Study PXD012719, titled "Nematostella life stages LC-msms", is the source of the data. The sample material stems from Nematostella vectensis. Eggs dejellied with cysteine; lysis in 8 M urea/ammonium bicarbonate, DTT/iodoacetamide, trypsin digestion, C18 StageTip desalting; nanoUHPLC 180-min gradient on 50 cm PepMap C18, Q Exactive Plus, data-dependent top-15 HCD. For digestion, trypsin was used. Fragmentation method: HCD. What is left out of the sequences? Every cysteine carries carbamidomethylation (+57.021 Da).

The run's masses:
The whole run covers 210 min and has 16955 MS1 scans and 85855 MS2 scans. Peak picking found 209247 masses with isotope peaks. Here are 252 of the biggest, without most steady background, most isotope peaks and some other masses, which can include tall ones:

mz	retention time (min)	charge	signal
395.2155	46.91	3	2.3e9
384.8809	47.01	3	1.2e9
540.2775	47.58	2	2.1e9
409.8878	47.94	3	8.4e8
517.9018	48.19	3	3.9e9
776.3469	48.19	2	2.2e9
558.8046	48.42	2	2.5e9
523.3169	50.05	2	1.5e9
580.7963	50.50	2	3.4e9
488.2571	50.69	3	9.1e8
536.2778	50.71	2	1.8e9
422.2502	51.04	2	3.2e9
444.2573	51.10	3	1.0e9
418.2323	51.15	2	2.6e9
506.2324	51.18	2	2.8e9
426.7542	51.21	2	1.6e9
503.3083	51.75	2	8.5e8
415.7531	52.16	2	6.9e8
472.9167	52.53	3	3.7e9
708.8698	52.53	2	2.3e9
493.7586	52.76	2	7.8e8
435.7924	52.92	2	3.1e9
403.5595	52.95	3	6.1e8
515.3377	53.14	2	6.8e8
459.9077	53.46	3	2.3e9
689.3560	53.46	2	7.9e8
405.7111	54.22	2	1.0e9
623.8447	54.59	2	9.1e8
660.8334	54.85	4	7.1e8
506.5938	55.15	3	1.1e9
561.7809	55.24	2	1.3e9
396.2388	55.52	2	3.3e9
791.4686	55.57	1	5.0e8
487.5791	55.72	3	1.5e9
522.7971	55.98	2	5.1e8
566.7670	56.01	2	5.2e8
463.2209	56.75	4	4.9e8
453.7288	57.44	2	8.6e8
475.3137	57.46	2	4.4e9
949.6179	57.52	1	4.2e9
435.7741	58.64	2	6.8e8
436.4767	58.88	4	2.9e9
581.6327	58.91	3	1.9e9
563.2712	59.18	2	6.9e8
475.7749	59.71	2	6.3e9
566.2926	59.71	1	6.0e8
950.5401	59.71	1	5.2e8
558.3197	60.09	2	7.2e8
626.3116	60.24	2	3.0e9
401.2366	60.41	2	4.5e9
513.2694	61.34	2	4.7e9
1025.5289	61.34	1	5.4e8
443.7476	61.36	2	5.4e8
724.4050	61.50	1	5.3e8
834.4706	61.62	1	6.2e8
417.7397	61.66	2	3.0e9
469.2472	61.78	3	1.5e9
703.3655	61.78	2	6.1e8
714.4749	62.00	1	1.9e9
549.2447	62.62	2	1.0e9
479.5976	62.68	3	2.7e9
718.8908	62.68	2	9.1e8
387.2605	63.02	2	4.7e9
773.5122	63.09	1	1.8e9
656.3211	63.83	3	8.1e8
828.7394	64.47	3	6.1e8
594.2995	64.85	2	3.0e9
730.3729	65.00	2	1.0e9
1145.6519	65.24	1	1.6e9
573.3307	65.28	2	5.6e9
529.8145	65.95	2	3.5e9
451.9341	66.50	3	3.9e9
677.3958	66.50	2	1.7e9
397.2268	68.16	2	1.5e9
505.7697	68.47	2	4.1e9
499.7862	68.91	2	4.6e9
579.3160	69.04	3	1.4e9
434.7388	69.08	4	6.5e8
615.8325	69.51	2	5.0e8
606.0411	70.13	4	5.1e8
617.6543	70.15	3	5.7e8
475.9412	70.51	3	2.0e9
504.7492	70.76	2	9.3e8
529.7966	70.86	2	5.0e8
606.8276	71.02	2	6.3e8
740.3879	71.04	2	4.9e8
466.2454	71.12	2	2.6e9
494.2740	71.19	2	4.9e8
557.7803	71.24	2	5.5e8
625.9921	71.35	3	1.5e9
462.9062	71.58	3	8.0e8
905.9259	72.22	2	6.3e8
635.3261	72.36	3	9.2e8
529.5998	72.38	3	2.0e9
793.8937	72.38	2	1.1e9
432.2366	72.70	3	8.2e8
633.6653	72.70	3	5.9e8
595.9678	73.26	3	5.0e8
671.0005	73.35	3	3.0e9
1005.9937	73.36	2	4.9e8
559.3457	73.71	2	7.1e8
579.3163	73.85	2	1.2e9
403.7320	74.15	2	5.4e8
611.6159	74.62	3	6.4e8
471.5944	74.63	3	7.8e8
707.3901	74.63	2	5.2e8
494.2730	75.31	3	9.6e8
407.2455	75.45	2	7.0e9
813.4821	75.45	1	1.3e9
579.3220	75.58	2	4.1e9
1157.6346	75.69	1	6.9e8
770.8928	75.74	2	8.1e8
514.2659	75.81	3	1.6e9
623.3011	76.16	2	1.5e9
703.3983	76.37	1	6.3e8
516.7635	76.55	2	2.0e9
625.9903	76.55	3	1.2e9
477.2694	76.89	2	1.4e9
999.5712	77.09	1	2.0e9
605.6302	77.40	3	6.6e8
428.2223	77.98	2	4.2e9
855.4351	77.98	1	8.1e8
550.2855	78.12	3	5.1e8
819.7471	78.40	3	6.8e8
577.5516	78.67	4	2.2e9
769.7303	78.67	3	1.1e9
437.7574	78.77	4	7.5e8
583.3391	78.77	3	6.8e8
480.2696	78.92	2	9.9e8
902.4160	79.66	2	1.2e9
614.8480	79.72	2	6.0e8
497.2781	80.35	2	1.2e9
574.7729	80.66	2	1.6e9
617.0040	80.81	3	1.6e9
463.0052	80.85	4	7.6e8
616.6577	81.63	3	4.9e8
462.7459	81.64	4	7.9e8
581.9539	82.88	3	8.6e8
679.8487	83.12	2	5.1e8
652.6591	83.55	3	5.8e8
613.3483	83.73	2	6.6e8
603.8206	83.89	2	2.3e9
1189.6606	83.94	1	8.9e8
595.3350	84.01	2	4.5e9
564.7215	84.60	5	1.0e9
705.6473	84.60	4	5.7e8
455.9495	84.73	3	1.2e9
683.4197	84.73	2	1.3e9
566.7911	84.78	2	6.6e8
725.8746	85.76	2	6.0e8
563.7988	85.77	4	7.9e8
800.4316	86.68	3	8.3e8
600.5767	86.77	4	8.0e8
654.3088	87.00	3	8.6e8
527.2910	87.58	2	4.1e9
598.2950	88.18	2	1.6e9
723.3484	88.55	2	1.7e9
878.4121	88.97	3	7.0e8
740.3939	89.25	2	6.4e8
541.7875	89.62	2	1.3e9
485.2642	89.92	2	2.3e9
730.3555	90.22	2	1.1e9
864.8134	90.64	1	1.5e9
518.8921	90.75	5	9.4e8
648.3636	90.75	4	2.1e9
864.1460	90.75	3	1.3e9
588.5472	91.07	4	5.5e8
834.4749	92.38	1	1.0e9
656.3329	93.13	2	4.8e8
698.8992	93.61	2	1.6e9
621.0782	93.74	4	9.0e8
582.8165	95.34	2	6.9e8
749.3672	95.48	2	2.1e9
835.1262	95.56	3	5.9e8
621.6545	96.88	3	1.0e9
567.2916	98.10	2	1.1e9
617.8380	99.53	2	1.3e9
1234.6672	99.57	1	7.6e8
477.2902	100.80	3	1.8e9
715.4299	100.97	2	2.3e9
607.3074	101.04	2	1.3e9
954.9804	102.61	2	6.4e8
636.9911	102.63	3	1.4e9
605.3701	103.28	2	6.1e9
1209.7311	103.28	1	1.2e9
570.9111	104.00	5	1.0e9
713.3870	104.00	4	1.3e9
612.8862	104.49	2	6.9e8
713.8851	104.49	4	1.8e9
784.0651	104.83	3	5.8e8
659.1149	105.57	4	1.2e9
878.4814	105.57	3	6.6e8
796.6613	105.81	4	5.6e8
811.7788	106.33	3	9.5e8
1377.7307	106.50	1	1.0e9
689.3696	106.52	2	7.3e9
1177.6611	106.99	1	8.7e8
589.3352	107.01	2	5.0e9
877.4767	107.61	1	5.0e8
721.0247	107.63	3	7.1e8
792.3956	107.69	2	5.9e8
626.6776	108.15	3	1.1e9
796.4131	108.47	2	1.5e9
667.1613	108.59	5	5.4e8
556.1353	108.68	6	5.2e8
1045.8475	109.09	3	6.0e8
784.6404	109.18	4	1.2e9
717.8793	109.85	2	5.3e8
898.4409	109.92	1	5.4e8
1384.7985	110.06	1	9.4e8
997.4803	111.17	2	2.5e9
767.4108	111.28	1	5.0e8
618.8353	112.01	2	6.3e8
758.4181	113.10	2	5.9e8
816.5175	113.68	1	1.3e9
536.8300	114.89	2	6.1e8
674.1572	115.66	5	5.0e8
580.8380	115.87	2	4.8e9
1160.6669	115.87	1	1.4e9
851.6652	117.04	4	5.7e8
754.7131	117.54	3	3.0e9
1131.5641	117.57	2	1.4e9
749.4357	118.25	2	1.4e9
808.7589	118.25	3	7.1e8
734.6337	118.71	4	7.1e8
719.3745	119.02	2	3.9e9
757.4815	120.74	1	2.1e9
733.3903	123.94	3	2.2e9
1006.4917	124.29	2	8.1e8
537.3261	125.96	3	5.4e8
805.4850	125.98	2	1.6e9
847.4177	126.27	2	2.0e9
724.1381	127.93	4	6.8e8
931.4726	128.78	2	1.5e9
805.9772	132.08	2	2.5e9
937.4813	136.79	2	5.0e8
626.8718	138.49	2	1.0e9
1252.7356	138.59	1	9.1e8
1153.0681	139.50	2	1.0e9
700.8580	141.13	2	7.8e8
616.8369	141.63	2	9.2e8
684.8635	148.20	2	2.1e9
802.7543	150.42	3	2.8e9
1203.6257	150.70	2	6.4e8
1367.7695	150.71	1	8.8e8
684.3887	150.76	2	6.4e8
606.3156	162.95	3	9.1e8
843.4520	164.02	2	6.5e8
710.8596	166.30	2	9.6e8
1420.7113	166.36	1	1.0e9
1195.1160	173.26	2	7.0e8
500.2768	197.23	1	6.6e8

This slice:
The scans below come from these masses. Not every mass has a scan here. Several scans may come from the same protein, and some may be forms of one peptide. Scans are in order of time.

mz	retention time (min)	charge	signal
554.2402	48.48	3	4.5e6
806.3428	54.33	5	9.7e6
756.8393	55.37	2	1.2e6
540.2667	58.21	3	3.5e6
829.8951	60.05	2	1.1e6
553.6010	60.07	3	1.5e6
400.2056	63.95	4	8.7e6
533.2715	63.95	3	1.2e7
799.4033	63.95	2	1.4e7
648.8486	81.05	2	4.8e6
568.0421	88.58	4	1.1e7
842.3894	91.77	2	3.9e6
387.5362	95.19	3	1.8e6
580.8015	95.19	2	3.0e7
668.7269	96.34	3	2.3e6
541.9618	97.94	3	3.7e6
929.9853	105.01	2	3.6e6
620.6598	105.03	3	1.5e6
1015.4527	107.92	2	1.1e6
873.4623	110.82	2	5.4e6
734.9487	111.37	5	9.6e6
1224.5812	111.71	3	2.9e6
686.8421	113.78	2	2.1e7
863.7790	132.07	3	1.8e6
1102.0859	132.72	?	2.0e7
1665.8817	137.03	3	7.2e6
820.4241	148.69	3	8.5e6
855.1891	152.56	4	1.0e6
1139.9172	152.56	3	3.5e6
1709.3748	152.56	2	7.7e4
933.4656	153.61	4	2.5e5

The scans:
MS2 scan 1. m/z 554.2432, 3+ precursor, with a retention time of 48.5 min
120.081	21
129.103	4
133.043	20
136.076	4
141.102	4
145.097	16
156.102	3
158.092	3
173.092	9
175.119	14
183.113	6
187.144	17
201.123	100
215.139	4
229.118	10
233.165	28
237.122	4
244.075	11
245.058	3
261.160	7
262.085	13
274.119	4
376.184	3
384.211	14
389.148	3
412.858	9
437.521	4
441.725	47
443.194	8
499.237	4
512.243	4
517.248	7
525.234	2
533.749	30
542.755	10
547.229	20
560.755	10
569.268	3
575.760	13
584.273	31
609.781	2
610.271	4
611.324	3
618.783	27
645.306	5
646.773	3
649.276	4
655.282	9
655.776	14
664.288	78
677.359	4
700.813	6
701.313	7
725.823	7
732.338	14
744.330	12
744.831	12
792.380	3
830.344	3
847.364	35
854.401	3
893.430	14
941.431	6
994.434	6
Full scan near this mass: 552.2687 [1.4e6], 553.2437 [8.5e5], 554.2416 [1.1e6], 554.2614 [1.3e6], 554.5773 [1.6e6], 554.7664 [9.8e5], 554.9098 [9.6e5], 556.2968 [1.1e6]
Peak identities: 133.043 = immonium C(cam), 145.097 = a2, 158.092 = y1-17, 173.092 = b2, 175.119 = y1, 274.119 = y4^2, 547.229 = y4, 701.313 = y11^2, 744.831 = y12^2
Likeliest peptide: TASPIREN[+0.9840]EDPCDR (prob. 30%)

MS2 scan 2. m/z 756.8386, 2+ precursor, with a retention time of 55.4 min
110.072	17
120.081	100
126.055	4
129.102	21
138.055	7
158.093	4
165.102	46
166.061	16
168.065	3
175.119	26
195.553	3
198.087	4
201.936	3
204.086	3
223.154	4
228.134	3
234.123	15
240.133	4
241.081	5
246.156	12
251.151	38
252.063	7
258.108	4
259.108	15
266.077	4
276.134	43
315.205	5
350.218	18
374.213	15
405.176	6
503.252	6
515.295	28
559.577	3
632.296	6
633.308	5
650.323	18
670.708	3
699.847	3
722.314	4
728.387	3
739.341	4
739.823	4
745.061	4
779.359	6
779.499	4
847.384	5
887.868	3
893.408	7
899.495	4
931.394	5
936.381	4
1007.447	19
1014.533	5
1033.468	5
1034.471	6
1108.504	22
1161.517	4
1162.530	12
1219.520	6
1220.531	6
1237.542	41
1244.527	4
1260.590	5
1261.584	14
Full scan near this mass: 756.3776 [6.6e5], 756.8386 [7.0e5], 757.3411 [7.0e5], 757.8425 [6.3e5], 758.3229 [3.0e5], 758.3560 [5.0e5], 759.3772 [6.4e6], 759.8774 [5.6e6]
Peak identities: 120.081 = immonium F, 158.093 = y1-17, 175.119 = y1, 246.156 = y2, 258.108 = int QE, 259.108 = b2-17, 276.134 = b2, 374.213 = y3, 405.176 = b3, 503.252 = y4, 633.308 = y5-17, 650.323 = y5, 779.359 = y6, 893.408 = y7, 1007.447 = y8, 1108.504 = y9, 1219.520 = y10-18, 1220.531 = y10-17, 1237.542 = y10
Likeliest peptide: FQETNNEFEQAR (prob. 99%)

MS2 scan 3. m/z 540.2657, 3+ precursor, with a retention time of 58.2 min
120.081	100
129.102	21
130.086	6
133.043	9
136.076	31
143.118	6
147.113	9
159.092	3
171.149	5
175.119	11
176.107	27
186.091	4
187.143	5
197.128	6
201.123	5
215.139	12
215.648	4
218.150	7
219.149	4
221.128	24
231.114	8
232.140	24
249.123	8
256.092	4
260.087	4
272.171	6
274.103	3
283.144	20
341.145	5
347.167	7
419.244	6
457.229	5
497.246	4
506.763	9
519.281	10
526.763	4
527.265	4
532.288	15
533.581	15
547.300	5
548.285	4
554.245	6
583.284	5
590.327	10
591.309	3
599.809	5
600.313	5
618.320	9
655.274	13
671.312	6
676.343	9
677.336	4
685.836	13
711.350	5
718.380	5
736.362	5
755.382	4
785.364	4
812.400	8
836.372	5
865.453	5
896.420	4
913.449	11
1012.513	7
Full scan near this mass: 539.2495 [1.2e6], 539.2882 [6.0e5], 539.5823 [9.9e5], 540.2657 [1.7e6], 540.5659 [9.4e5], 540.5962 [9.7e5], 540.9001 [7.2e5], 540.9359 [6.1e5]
Peak identities: 120.081 = immonium F, 175.119 = y1, 187.143 = int TI-28, 197.128 = int TI-18, 201.123 = int VT, 215.139 = int TI, 221.128 = a2, 231.114 = b2-18, 232.140 = y2, 249.123 = b2, 256.092 = int TGD-18, 260.087 = int GDS, 274.103 = int TGD, 347.167 = y3, 457.229 = y9^2, 506.763 = y10^2, 599.809 = y12^2, 600.313 = y6-18, 618.320 = y6, 685.836 = y14^2, 736.362 = y15^2, 755.382 = y7, 812.400 = y8, 896.420 = y9-17, 913.449 = y9, 1012.513 = y10
Likeliest peptide: FTGDSVVTGHGTIN[+0.9840]GR (prob. 99%)

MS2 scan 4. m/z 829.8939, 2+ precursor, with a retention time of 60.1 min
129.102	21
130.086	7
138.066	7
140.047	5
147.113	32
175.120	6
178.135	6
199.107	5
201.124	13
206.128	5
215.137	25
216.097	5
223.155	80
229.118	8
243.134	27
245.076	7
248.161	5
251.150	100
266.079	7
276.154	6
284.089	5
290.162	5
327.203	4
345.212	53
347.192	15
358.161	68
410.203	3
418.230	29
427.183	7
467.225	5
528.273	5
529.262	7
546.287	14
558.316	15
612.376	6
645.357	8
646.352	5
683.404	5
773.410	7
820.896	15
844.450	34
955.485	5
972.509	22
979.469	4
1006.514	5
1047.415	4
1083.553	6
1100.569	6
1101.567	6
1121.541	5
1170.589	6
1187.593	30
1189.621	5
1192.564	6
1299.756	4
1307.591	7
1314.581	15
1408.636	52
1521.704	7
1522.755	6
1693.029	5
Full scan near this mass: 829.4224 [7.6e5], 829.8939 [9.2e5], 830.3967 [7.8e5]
Peak identities: 129.102 = y1-18, 130.086 = y1-17, 147.113 = y1, 199.107 = int PT, 215.137 = int LT, 223.155 = a2, 248.161 = y2, 251.150 = b2, 327.203 = y3-18, 345.212 = y3, 467.225 = b4, 612.376 = y6, 683.404 = y7, 820.896 = parent-18^2, 1006.514 = y9, 1047.415 = b9, 1121.541 = y10, 1192.564 = y11, 1307.591 = y12, 1314.581 = b12, 1408.636 = y13, 1521.704 = y14
Likeliest peptide: HLTDADYCAGPLPTK (prob. 99%)

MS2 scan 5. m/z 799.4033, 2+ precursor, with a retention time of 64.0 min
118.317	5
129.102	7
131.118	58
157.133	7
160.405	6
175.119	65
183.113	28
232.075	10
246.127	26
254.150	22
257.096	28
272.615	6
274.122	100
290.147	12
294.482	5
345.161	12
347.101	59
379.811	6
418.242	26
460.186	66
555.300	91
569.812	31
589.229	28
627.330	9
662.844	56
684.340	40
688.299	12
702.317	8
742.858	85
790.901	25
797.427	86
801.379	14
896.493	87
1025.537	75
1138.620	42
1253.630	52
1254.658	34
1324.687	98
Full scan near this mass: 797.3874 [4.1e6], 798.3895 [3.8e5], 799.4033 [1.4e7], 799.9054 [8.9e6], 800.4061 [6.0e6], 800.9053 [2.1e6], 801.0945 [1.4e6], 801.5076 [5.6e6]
Peak identities: 175.119 = y1, 232.075 = int CA, 246.127 = a2, 274.122 = b2, 290.147 = y2, 345.161 = b3, 347.101 = int CAD, 418.242 = y3, 460.186 = b4, 555.300 = y4, 569.812 = y9^2, 627.330 = y10^2, 662.844 = y11^2, 684.340 = y5, 702.317 = b6, 742.858 = y12^2, 797.427 = y6, 801.379 = b7, 896.493 = y7, 1025.537 = y8, 1138.620 = y9, 1324.687 = y11
Likeliest peptide: ICADLEVLEHKDR (prob. 99%)

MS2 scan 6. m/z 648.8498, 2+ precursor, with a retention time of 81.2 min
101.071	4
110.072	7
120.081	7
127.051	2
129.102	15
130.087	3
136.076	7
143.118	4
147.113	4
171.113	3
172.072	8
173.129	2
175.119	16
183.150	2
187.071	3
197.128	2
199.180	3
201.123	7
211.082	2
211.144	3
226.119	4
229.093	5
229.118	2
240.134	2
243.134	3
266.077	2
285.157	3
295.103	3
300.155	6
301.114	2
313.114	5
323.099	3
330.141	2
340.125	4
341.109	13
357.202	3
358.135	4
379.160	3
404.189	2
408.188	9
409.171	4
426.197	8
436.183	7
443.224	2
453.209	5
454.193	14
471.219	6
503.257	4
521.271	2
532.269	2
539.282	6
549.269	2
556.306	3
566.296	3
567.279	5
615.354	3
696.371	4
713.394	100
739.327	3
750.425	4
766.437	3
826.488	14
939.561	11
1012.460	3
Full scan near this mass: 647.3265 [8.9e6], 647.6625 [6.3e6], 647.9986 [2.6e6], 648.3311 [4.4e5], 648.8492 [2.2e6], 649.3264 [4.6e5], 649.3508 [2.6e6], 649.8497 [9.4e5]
Peak identities: 172.072 = b2, 175.119 = y1, 183.150 = int IP-28, 187.071 = int GE, 211.082 = b3-18, 211.144 = int IP, 229.093 = b3, 243.134 = int EL, 300.155 = int GEL, 301.114 = int NGE, 330.141 = a4, 340.125 = b4-18, 341.109 = b4-17, 357.202 = y6^2, 358.135 = b4, 404.189 = y3, 443.224 = a5, 453.209 = b5-18, 454.193 = b5-17, 471.219 = b5, 503.257 = y4, 539.282 = int PIVND, 566.296 = b6-18, 567.279 = b6-17, 696.371 = y6-17, 713.394 = y6, 939.561 = y8
Likeliest peptide: GNGELIPIVNDR (prob. 99%)

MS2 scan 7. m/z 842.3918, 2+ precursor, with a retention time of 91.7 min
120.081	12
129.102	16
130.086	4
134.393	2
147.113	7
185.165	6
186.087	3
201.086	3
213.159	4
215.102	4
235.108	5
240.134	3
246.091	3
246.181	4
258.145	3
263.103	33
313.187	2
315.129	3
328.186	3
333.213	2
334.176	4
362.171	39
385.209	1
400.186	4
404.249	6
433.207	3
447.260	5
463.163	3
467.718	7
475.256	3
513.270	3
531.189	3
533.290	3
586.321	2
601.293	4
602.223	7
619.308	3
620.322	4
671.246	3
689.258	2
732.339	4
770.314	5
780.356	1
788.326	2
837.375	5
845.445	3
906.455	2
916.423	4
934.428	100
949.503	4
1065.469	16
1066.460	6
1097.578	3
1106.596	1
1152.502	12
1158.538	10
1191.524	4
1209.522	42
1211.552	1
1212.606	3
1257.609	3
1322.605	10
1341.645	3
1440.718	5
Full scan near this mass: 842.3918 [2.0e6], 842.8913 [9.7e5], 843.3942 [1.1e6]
Peak identities: 120.081 = immonium F, 129.102 = y1-18, 130.086 = y1-17, 147.113 = y1, 185.165 = int VL-28, 201.086 = int EA, 213.159 = int VL, 215.102 = int DV, 235.108 = a2, 240.134 = int LGS-18, 246.181 = y2, 258.145 = int LGS, 263.103 = b2, 328.186 = int DVL, 333.213 = y3, 334.176 = a3, 362.171 = b3, 385.209 = int DVLG, 404.249 = y4, 447.260 = a4, 467.718 = y9^2, 475.256 = b4, 531.189 = int PGCSE, 533.290 = y5, 601.293 = b6-18, 602.223 = int PGCSEA, 619.308 = b6, 620.322 = y6, 732.339 = b7-18, 780.356 = y7, 837.375 = y8, 916.423 = y9-18, 934.428 = y9, 1065.469 = y10, 1152.502 = y11, 1209.522 = y12, 1322.605 = y13
Likeliest peptide: FDVLGSMPGCSEASVK (prob. 99%)

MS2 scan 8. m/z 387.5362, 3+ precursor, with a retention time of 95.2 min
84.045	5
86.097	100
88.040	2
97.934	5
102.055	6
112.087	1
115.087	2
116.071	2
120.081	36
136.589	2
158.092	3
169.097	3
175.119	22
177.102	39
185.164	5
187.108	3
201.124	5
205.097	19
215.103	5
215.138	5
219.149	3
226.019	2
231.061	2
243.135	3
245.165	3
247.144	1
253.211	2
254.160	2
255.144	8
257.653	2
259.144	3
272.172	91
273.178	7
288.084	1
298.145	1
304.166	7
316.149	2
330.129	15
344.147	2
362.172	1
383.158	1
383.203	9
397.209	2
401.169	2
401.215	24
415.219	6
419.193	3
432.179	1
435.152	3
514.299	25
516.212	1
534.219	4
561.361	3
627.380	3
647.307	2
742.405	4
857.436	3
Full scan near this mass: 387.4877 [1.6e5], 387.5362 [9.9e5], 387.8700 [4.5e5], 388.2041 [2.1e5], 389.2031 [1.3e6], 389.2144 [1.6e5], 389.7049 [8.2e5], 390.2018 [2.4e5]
Peak identities: 84.045 = immonium E-18, 86.097 = immonium L/I, 88.040 = immonium D, 102.055 = immonium E, 112.087 = immonium R-17, 120.081 = immonium F, 136.589 = y2^2, 158.092 = y1-17, 175.119 = y1, 177.102 = a2, 187.108 = int VD-28, 205.097 = b2, 215.103 = int VD, 215.138 = int IE-28, 219.149 = int FV-28, 231.061 = int DD, 243.135 = int IE, 247.144 = int FV, 254.160 = y2-18, 255.144 = y2-17, 257.653 = y4^2, 272.172 = y2, 304.166 = b3, 330.129 = int VDD, 344.147 = int DDI, 362.172 = int FVD, 383.203 = y3-18, 401.215 = y3, 419.193 = b4, 514.299 = y4, 516.212 = b5-18, 534.219 = b5, 627.380 = y5, 647.307 = b6, 742.405 = y6, 857.436 = y7
Likeliest peptide: GFVDDIIEPR (prob. 99%)

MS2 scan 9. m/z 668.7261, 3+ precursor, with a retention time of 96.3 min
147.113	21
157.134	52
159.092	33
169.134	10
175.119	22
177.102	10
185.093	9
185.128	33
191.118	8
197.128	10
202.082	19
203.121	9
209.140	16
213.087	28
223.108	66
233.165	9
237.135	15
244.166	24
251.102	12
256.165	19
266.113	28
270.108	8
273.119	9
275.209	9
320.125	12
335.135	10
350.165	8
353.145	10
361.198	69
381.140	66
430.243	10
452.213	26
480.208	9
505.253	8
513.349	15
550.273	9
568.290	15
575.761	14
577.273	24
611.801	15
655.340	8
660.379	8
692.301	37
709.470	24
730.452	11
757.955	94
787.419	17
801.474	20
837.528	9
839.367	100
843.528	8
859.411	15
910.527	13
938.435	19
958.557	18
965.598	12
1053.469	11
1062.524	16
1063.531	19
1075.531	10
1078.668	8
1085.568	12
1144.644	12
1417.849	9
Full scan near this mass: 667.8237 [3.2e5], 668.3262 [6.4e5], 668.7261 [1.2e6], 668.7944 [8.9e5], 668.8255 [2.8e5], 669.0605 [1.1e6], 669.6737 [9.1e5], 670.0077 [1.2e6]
Peak identities: 157.134 = a2, 175.119 = y1, 185.128 = b2, 256.165 = b3, 513.349 = y4, 709.470 = y6, 757.955 = y13^2, 801.474 = y14^2, 837.528 = y7, 910.527 = y16^2, 958.557 = y17-17^2, 965.598 = y8, 1078.668 = y9, 1417.849 = y12
Likeliest peptide: AIAFSPPEIIQQPVPIKR (prob. 99%)

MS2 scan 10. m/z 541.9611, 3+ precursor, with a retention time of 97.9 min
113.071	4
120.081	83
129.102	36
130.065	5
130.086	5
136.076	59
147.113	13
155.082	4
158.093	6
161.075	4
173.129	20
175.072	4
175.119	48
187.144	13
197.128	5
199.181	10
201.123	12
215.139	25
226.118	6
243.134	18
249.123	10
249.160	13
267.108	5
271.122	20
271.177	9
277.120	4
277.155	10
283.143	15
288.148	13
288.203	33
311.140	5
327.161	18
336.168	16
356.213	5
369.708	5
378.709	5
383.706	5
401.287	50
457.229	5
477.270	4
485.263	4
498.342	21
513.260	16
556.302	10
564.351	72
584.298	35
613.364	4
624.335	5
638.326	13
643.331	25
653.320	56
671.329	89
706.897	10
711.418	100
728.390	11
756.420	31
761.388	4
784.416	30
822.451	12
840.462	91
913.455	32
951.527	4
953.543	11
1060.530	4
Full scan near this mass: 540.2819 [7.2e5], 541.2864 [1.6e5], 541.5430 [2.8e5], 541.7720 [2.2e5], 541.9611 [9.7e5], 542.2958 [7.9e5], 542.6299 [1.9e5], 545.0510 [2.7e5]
Peak identities: 120.081 = immonium F, 136.076 = immonium Y, 155.082 = int PG, 158.093 = y1-17, 173.129 = int SI-28, 175.119 = y1, 201.123 = int SI, 215.139 = int IE-28, 226.118 = int PGA, 243.134 = int IE, 249.123 = int EF-28, 249.160 = int YL-28, 271.122 = b2-17, 271.177 = y2-17, 277.120 = int EF, 277.155 = int YL, 283.143 = int FY-28, 288.148 = b2, 288.203 = y2, 311.140 = int FY, 327.161 = b7-18^2, 336.168 = b7^2, 356.213 = y5^2, 383.706 = b8-18^2, 401.287 = y3, 457.229 = b9^2, 485.263 = a5, 513.260 = b5, 556.302 = a6, 564.351 = y4, 584.298 = b6, 643.331 = a7, 653.320 = b7-18, 671.329 = b7, 711.418 = y5, 756.420 = a8, 784.416 = b8, 822.451 = y6-18, 840.462 = y6, 913.455 = b9, 953.543 = y7, 1060.530 = b10
Likeliest peptide: MRPGAASIEFYLLR (prob. 50%) / MRPGAASLEFYLLR (prob. 50%)

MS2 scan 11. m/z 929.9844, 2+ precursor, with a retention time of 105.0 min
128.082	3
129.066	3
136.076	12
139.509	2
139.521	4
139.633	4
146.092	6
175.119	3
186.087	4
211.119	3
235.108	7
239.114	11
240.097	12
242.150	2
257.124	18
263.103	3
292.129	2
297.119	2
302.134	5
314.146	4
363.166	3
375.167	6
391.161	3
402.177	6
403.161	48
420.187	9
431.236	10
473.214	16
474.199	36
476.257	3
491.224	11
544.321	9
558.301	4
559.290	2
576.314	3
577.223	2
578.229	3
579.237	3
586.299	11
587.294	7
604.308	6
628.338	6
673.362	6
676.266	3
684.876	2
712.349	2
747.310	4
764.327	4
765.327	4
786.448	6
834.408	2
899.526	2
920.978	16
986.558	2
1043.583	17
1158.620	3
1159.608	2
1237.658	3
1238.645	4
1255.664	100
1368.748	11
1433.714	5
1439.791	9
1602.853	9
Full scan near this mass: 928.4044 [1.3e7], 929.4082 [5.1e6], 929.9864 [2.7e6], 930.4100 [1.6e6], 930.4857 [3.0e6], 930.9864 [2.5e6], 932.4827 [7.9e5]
Peak identities: 136.076 = immonium Y, 175.119 = y1, 186.087 = int GQ, 235.108 = int YA, 239.114 = b2-18, 240.097 = b2-17, 257.124 = b2, 292.129 = int QY, 363.166 = int QYA, 402.177 = b3-18, 403.161 = b3-17, 420.187 = b3, 431.236 = y4, 473.214 = b4-18, 474.199 = b4-17, 491.224 = b4, 544.321 = y5, 576.314 = a5, 586.299 = b5-18, 604.308 = b5, 628.338 = y12^2, 673.362 = y6, 684.876 = y13^2, 786.448 = y7, 899.526 = y8, 920.978 = parent-18^2, 986.558 = y9, 1043.583 = y10, 1158.620 = y11, 1237.658 = y12-18, 1238.645 = y12-17, 1255.664 = y12, 1368.748 = y13, 1439.791 = y14, 1602.853 = y15
Likeliest peptide: QQYALPDGSIIEIGQAR (prob. 99%)

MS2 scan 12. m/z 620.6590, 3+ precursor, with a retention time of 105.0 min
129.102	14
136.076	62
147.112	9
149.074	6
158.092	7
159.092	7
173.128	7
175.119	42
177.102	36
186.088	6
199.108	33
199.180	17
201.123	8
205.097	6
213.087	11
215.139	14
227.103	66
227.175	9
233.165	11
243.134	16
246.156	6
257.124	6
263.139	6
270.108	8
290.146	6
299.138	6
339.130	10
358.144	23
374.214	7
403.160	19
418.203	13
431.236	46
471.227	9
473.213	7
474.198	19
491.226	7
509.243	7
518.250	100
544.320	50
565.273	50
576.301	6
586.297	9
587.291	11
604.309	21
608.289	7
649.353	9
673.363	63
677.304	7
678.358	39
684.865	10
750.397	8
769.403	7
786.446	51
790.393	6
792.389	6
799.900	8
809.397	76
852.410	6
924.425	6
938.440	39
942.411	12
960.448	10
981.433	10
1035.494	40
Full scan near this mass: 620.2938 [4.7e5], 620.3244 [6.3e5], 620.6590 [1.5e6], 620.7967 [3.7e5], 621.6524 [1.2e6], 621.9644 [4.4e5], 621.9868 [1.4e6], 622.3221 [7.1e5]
Peak identities: 136.076 = immonium Y, 158.092 = y1-17, 175.119 = y1, 246.156 = y2, 257.124 = b2, 270.108 = int PDG, 374.214 = y3, 403.160 = b3-17, 431.236 = y4, 473.213 = b4-18, 474.198 = b4-17, 491.226 = b4, 544.320 = y5, 586.297 = b5-18, 604.309 = b5, 673.363 = y6, 786.446 = y7, 960.448 = b9
Likeliest peptide: QQYALPDGSIIEIGQAR isolated at M+1 (prob. 99%)

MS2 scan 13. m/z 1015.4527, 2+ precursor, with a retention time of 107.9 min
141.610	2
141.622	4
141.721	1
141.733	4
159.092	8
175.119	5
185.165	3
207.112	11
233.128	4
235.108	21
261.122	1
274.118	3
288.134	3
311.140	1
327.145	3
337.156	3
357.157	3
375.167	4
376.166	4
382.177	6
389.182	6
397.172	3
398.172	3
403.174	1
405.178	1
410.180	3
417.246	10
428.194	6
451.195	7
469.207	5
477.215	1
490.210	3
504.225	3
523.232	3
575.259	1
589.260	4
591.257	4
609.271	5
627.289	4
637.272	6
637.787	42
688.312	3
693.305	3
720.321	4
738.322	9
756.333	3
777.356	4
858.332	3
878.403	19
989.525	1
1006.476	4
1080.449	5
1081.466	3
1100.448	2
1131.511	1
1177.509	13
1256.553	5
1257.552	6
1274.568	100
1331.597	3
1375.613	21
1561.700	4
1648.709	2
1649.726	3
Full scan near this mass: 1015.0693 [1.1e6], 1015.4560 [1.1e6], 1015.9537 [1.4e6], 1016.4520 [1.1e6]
Peak identities: 159.092 = immonium W, 175.119 = y1, 207.112 = a2, 235.108 = b2, 274.118 = int SW, 288.134 = int WT, 311.140 = int YF, 357.157 = int SWT-18, 375.167 = int SWT, 382.177 = b3, 397.172 = int PPSD, 398.172 = int YFS, 417.246 = y3, 451.195 = b4-18, 469.207 = b4, 589.260 = y11^2, 637.272 = b5-18, 637.787 = y12^2, 688.312 = y13^2, 738.322 = b6-18, 756.333 = b6, 777.356 = y7, 878.403 = y8, 1177.509 = y11, 1256.553 = y12-18, 1257.552 = y12-17, 1274.568 = y12, 1375.613 = y13, 1561.700 = y14, 1648.709 = y15, 1649.726 = y15 isotope
Likeliest peptide: AYFSWTPPSDTGGMDIER (prob. 99%)

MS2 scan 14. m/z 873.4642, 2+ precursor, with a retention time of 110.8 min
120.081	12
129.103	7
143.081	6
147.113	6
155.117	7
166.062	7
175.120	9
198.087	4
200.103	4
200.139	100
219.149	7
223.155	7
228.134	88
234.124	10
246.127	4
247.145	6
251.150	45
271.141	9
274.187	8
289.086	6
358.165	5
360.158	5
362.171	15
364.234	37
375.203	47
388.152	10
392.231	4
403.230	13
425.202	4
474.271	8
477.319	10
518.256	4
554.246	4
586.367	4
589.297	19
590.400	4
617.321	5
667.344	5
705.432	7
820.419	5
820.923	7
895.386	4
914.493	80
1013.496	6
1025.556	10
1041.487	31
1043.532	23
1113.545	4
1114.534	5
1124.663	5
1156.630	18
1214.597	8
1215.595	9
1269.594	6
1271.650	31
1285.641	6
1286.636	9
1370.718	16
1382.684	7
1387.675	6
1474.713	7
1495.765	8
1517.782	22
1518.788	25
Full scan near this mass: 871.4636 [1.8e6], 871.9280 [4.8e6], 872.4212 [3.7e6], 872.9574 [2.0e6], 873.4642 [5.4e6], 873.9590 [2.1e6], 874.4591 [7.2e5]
Peak identities: 120.081 = immonium F, 129.103 = y1-18, 147.113 = y1, 223.155 = a2, 251.150 = b2, 364.234 = b3, 425.202 = y3, 477.319 = b4, 554.246 = y4, 590.400 = b5, 705.432 = b6, 1041.487 = y9, 1269.594 = y11, 1382.684 = y12, 1495.765 = y13
Likeliest peptide: LHLLLDPGSFVEYDK (prob. 90%)

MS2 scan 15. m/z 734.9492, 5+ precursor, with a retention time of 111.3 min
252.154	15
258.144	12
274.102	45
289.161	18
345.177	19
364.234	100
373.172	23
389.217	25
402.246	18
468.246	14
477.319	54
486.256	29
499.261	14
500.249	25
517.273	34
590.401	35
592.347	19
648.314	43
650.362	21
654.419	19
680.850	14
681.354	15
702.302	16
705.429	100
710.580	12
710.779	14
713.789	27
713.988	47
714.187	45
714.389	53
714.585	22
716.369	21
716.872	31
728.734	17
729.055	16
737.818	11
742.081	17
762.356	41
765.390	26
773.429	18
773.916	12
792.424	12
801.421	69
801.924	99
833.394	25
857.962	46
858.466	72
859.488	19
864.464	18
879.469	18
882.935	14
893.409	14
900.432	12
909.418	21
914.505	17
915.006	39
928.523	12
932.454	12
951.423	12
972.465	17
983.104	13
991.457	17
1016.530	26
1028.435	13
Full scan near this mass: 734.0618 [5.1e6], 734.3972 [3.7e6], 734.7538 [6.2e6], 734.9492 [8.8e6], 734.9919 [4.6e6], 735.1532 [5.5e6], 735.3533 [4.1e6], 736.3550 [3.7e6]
Peak identities: 258.144 = y2-17, 364.234 = b3, 373.172 = y6-17^2, 389.217 = y3, 477.319 = b4, 499.261 = y4-18, 500.249 = y4-17, 517.273 = y4, 590.401 = b5, 648.314 = y5, 705.429 = b6, 762.356 = y6, 909.418 = y7, 928.523 = b9-18
Likeliest peptide: LHLLLDPGSFVEYDKYVEHNCTEFNMQNQK isolated at M+2 (prob. 85%) / LHLLLDPGSFVEYDKYVEHN[+0.9840]CTEFNMQNQK isolated at M+1 (prob. 5%)

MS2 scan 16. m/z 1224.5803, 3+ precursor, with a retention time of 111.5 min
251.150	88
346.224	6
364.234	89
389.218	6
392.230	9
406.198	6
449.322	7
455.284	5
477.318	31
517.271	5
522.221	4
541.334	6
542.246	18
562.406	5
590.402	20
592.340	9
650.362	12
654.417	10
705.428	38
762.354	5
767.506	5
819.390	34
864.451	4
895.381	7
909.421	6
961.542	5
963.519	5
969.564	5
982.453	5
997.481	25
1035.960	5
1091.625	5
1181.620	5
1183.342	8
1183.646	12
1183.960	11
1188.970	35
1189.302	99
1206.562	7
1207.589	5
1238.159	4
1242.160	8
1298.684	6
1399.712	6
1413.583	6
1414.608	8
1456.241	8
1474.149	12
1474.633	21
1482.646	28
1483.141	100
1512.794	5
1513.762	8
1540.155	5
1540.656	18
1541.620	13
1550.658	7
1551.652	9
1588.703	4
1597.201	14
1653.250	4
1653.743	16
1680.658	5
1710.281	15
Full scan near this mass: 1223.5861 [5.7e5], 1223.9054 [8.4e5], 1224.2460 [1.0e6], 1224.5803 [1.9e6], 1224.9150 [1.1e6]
Peak identities: 251.150 = b2, 346.224 = b3-18, 364.234 = b3, 389.218 = y3, 449.322 = a4, 455.284 = int LLLD, 477.318 = b4, 517.271 = y4, 562.406 = a5, 590.402 = b5, 705.428 = b6, 762.354 = y6, 864.451 = b15^2, 909.421 = y7, 1035.960 = y16^2, 1474.149 = y24-18^2, 1474.633 = y24-17^2, 1483.141 = y24^2, 1540.656 = y25^2, 1551.652 = y12, 1588.703 = y26-17^2, 1597.201 = y26^2, 1653.743 = y27^2, 1680.658 = y13, 1710.281 = y28^2
Likeliest peptide: LHLLLDPGSFVEYDKYVEHN[+0.9840]CTEFNMQNQK isolated at M+2 (prob. 80%) / LHLLLDPGSFVEYDKYVEHNCTEFNMQNQK isolated at M+3 (prob. 10%)

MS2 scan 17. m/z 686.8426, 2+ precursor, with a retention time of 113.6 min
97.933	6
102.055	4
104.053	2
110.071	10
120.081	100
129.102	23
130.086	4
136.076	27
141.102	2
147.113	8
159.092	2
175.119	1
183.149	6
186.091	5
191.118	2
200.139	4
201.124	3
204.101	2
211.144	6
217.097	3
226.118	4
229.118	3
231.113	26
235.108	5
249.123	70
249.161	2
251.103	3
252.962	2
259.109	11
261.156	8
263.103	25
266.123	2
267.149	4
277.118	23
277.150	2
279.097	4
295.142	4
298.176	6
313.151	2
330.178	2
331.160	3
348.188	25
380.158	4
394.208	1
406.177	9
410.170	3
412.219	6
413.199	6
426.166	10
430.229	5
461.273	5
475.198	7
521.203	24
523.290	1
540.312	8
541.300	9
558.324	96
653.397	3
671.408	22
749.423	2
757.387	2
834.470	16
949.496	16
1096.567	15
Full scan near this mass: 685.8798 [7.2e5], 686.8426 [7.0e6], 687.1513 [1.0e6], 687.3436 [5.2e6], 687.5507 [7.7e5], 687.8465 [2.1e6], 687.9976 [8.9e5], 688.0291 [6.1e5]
Peak identities: 102.055 = a1, 120.081 = immonium F, 129.102 = y1-18, 130.086 = y1-17, 136.076 = immonium Y, 147.113 = y1, 183.149 = int LP-28, 201.124 = int LS, 211.144 = int LP, 235.108 = int FD-28, 249.123 = a2, 251.103 = int DY-28, 259.109 = b2-18, 261.156 = y2, 263.103 = int FD, 267.149 = int FF-28, 277.118 = b2, 279.097 = int DY, 295.142 = int FF, 298.176 = int PLS, 330.178 = y3-18, 331.160 = y3-17, 348.188 = y3, 406.177 = b3-18, 410.170 = int FFD, 412.219 = int PLSN, 426.166 = int FDY, 461.273 = y4, 521.203 = b4-18, 540.312 = y5-18, 541.300 = y5-17, 558.324 = y5, 653.397 = y6-18, 671.408 = y6, 834.470 = y7, 949.496 = y8, 1096.567 = y9
Likeliest peptide: EFFDYLPLSNK (prob. 99%)

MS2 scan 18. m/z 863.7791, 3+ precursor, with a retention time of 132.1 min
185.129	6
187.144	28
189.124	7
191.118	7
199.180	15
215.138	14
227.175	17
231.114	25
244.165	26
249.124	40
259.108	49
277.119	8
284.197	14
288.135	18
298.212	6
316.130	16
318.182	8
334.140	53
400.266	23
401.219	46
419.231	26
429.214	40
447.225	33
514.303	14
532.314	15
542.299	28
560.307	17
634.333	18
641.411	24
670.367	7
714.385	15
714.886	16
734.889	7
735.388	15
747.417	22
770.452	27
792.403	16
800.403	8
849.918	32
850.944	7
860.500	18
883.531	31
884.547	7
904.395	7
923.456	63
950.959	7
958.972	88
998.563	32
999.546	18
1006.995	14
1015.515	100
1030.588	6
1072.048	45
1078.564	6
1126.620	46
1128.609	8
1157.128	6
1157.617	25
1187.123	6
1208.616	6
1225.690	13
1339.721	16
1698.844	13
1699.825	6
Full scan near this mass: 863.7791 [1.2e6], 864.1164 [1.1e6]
Peak identities: 185.129 = int LA, 199.180 = int LI-28, 227.175 = int LI, 244.165 = y2, 249.124 = a2, 259.108 = b2-18, 277.119 = b2, 284.197 = int GLI, 298.212 = int ILA, 316.130 = b3-18, 318.182 = int FGL, 334.140 = b3, 400.266 = y3, 419.231 = a4, 429.214 = b4-18, 447.225 = b4, 532.314 = a5, 542.299 = b5-18, 560.307 = b5, 641.411 = y5, 670.367 = y11^2, 734.889 = y12^2, 770.452 = y6, 792.403 = y13^2, 849.918 = y14^2, 883.531 = y7, 923.456 = y15^2, 958.972 = y16^2, 998.563 = y8, 1006.995 = y17-17^2, 1015.515 = y17^2, 1072.048 = y18^2, 1126.620 = y9, 1128.609 = y19^2, 1225.690 = y10, 1339.721 = y11, 1698.844 = y14
Likeliest peptide: EFGLILAFDDENVQDLEQLRPK (prob. 99%)

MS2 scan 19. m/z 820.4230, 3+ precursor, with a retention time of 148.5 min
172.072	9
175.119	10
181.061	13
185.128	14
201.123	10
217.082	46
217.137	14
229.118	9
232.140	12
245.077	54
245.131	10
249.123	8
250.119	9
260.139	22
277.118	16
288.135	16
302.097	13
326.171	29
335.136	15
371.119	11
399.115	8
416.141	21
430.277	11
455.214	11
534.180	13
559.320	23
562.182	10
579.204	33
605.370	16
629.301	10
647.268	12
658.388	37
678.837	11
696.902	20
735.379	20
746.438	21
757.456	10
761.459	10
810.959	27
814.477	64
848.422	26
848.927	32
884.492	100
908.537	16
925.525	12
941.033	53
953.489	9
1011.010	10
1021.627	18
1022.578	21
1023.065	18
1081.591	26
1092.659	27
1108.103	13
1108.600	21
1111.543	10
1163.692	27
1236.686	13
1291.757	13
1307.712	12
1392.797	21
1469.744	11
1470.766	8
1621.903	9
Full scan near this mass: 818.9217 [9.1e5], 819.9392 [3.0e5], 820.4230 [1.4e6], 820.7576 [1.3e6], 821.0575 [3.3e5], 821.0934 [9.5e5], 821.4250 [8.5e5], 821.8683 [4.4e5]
Peak identities: 172.072 = int GN, 185.128 = int AL, 201.123 = int VT, 217.082 = a2, 229.118 = int EV, 245.077 = b2, 249.123 = int FT, 277.118 = int FE, 302.097 = b3, 335.136 = int GNY, 399.115 = b4-17, 416.141 = b4, 562.182 = b5-17, 579.204 = b5, 605.370 = y5, 696.902 = y12^2, 746.438 = y13^2, 761.459 = y6, 810.959 = y14^2, 884.492 = y15^2, 908.537 = y7, 941.033 = y16^2, 1021.627 = y8, 1022.578 = y17^2, 1092.659 = y9, 1108.103 = y19^2, 1108.600 = y19^2 isotope, 1163.692 = y10, 1291.757 = y11, 1392.797 = y12
Likeliest peptide: DEGNYIFEVTQAALFRPFTIK (prob. 99%)

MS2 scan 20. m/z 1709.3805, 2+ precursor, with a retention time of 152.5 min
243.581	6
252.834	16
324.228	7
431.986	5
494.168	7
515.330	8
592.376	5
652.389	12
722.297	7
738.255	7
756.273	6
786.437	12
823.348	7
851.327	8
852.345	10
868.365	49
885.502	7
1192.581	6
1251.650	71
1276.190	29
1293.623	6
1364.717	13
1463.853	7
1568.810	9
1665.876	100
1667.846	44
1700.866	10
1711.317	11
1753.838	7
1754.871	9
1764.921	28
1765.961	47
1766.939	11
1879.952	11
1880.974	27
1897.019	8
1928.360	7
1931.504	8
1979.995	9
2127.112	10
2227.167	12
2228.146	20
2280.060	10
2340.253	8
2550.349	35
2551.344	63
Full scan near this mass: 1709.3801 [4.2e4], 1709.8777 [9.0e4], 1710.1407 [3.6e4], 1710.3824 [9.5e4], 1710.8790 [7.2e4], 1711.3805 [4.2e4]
Peak identities: 324.228 = int IPI, 494.168 = b4, 515.330 = y5, 652.389 = y6, 738.255 = b6-17, 851.327 = b7-17, 868.365 = b7, 1251.650 = y12, 1364.717 = y13, 1568.810 = y15, 1665.876 = y16, 1700.866 = parent-17^2, 1764.921 = y17, 1879.952 = y18, 2227.167 = y21, 2340.253 = y22, 2550.349 = y24, 2551.344 = y24 isotope
Likeliest peptide: FCDAFNIPIITFVDVPGFLPGTSQEHGGIIR (prob. 90%)

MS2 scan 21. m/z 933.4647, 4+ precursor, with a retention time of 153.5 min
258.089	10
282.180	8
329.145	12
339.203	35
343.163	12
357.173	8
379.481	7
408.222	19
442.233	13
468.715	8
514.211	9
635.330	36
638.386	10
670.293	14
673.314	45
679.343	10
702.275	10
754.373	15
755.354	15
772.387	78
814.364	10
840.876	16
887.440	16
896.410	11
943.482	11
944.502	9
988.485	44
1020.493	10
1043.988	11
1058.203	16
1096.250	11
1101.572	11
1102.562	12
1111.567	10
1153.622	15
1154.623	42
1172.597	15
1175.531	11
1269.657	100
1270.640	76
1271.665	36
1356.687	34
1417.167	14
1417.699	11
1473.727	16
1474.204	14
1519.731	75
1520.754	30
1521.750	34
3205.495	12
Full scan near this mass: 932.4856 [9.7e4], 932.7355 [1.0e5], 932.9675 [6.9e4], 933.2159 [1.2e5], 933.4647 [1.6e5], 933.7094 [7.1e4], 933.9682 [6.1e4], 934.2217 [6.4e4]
Peak identities: 258.089 = int PC, 282.180 = int PAI, 339.203 = int PQI, 343.163 = b3, 514.211 = int PCAGGA, 635.330 = y11^2, 638.386 = int PQISLV, 673.314 = b7, 754.373 = b8-18, 755.354 = b8-17, 772.387 = b8, 887.440 = y7, 988.485 = y8, 1101.572 = y9, 1172.597 = y10, 1269.657 = y11, 1356.687 = y12, 1519.731 = y13, 3205.495 = b32
Likeliest peptide: NVESSGVVPQISLVMGPCAGGAVYSPAITDFTFMVK isolated at M+2 (prob. 80%) / NVESSGVVPQ[+0.9840]ISLVMGPCAGGAVYSPAITDFTFMVK isolated at M+1 (prob. 10%)

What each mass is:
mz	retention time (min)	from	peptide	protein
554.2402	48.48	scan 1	TASPIREN[+0.9840]EDPCDR (only a guess)	Propionyl-CoA carboxylase beta chain, mitochondrial (A7SED5), if the peptide is right
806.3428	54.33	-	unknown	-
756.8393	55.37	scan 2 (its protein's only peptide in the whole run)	FQETNNEFEQAR	Structural maintenance of chromosomes protein (A7RFF3) (rests on one peptide)
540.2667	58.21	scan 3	FTGDSVVTGHGTIN[+0.9840]GR	Propionyl-CoA carboxylase beta chain, mitochondrial (A7SED5)
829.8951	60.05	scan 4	HLTDADYCAGPLPTK	SEA domain-containing protein (A7SRT5)
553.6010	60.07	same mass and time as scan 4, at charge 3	HLTDADYCAGPLPTK	SEA domain-containing protein (A7SRT5)
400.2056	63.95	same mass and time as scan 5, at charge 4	ICADLEVLEHKDR	Propionyl-CoA carboxylase beta chain, mitochondrial (A7SED5)
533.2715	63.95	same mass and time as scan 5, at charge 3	ICADLEVLEHKDR	Propionyl-CoA carboxylase beta chain, mitochondrial (A7SED5)
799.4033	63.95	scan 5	ICADLEVLEHKDR	Propionyl-CoA carboxylase beta chain, mitochondrial (A7SED5)
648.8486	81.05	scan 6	GNGELIPIVNDR	Uncharacterized protein (A7RYG2)
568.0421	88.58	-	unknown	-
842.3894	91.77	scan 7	FDVLGSMPGCSEASVK	CUB domain-containing protein (A7RT04)
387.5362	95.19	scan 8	GFVDDIIEPR	Propionyl-CoA carboxylase beta chain, mitochondrial (A7SED5)
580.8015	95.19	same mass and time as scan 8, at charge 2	GFVDDIIEPR	Propionyl-CoA carboxylase beta chain, mitochondrial (A7SED5)
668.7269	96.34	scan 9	AIAFSPPEIIQQPVPIKR	Uncharacterized protein (A7RYG2)
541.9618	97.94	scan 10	MRPGAASIEFYLLR (I or L uncertain)	Uncharacterized protein (A7RYG2)
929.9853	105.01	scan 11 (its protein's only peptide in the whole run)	QQYALPDGSIIEIGQAR	Beta-centractin (A7RID7) (rests on one peptide)
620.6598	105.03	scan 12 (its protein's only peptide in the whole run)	QQYALPDGSIIEIGQAR isolated at M+1	Beta-centractin (A7RID7) (rests on one peptide)
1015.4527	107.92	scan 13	AYFSWTPPSDTGGMDIER	Uncharacterized protein (A7RYG2)
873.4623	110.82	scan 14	LHLLLDPGSFVEYDK	Propionyl-CoA carboxylase beta chain, mitochondrial (A7SED5)
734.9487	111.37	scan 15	LHLLLDPGSFVEYDKYVEHNCTEFNMQNQK isolated at M+2	Propionyl-CoA carboxylase beta chain, mitochondrial (A7SED5)
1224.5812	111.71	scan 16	LHLLLDPGSFVEYDKYVEHN[+0.9840]CTEFNMQNQK isolated at M+2 (uncertain)	Propionyl-CoA carboxylase beta chain, mitochondrial (A7SED5)
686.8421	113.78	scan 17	EFFDYLPLSNK	Propionyl-CoA carboxylase beta chain, mitochondrial (A7SED5)
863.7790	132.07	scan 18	EFGLILAFDDENVQDLEQLRPK	Low molecular weight phosphotyrosine protein phosphatase (A7RXH1)
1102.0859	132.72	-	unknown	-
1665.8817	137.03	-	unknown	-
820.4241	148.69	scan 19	DEGNYIFEVTQAALFRPFTIK	Uncharacterized protein (A7RYG2)
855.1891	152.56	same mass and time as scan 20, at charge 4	FCDAFNIPIITFVDVPGFLPGTSQEHGGIIR	Propionyl-CoA carboxylase beta chain, mitochondrial (A7SED5)
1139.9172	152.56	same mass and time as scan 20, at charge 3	FCDAFNIPIITFVDVPGFLPGTSQEHGGIIR	Propionyl-CoA carboxylase beta chain, mitochondrial (A7SED5)
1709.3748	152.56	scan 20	FCDAFNIPIITFVDVPGFLPGTSQEHGGIIR	Propionyl-CoA carboxylase beta chain, mitochondrial (A7SED5)
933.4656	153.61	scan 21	NVESSGVVPQISLVMGPCAGGAVYSPAITDFTFMVK isolated at M+2 (uncertain)	Propionyl-CoA carboxylase beta chain, mitochondrial (A7SED5)

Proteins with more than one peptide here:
- Scans 3, 5, 8, 14, 15, 16, 17, 20 and 21: 8 peptides of Propionyl-CoA carboxylase beta chain, mitochondrial (NEMVEDRAFT_v1g188859, A7SED5). These scans cover residues 80-125, 191-226, 281-291, 388-418, 508-517 and 523-535 of its 547 residues. Scan 1 may belong here too.
- Scans 6, 9, 10, 13 and 19: 5 peptides of Uncharacterized protein (NEMVEDRAFT_v1g241555, A7RYG2). These scans cover residues 14-27, 235-246, 264-302 and 586-603 of its 788 residues.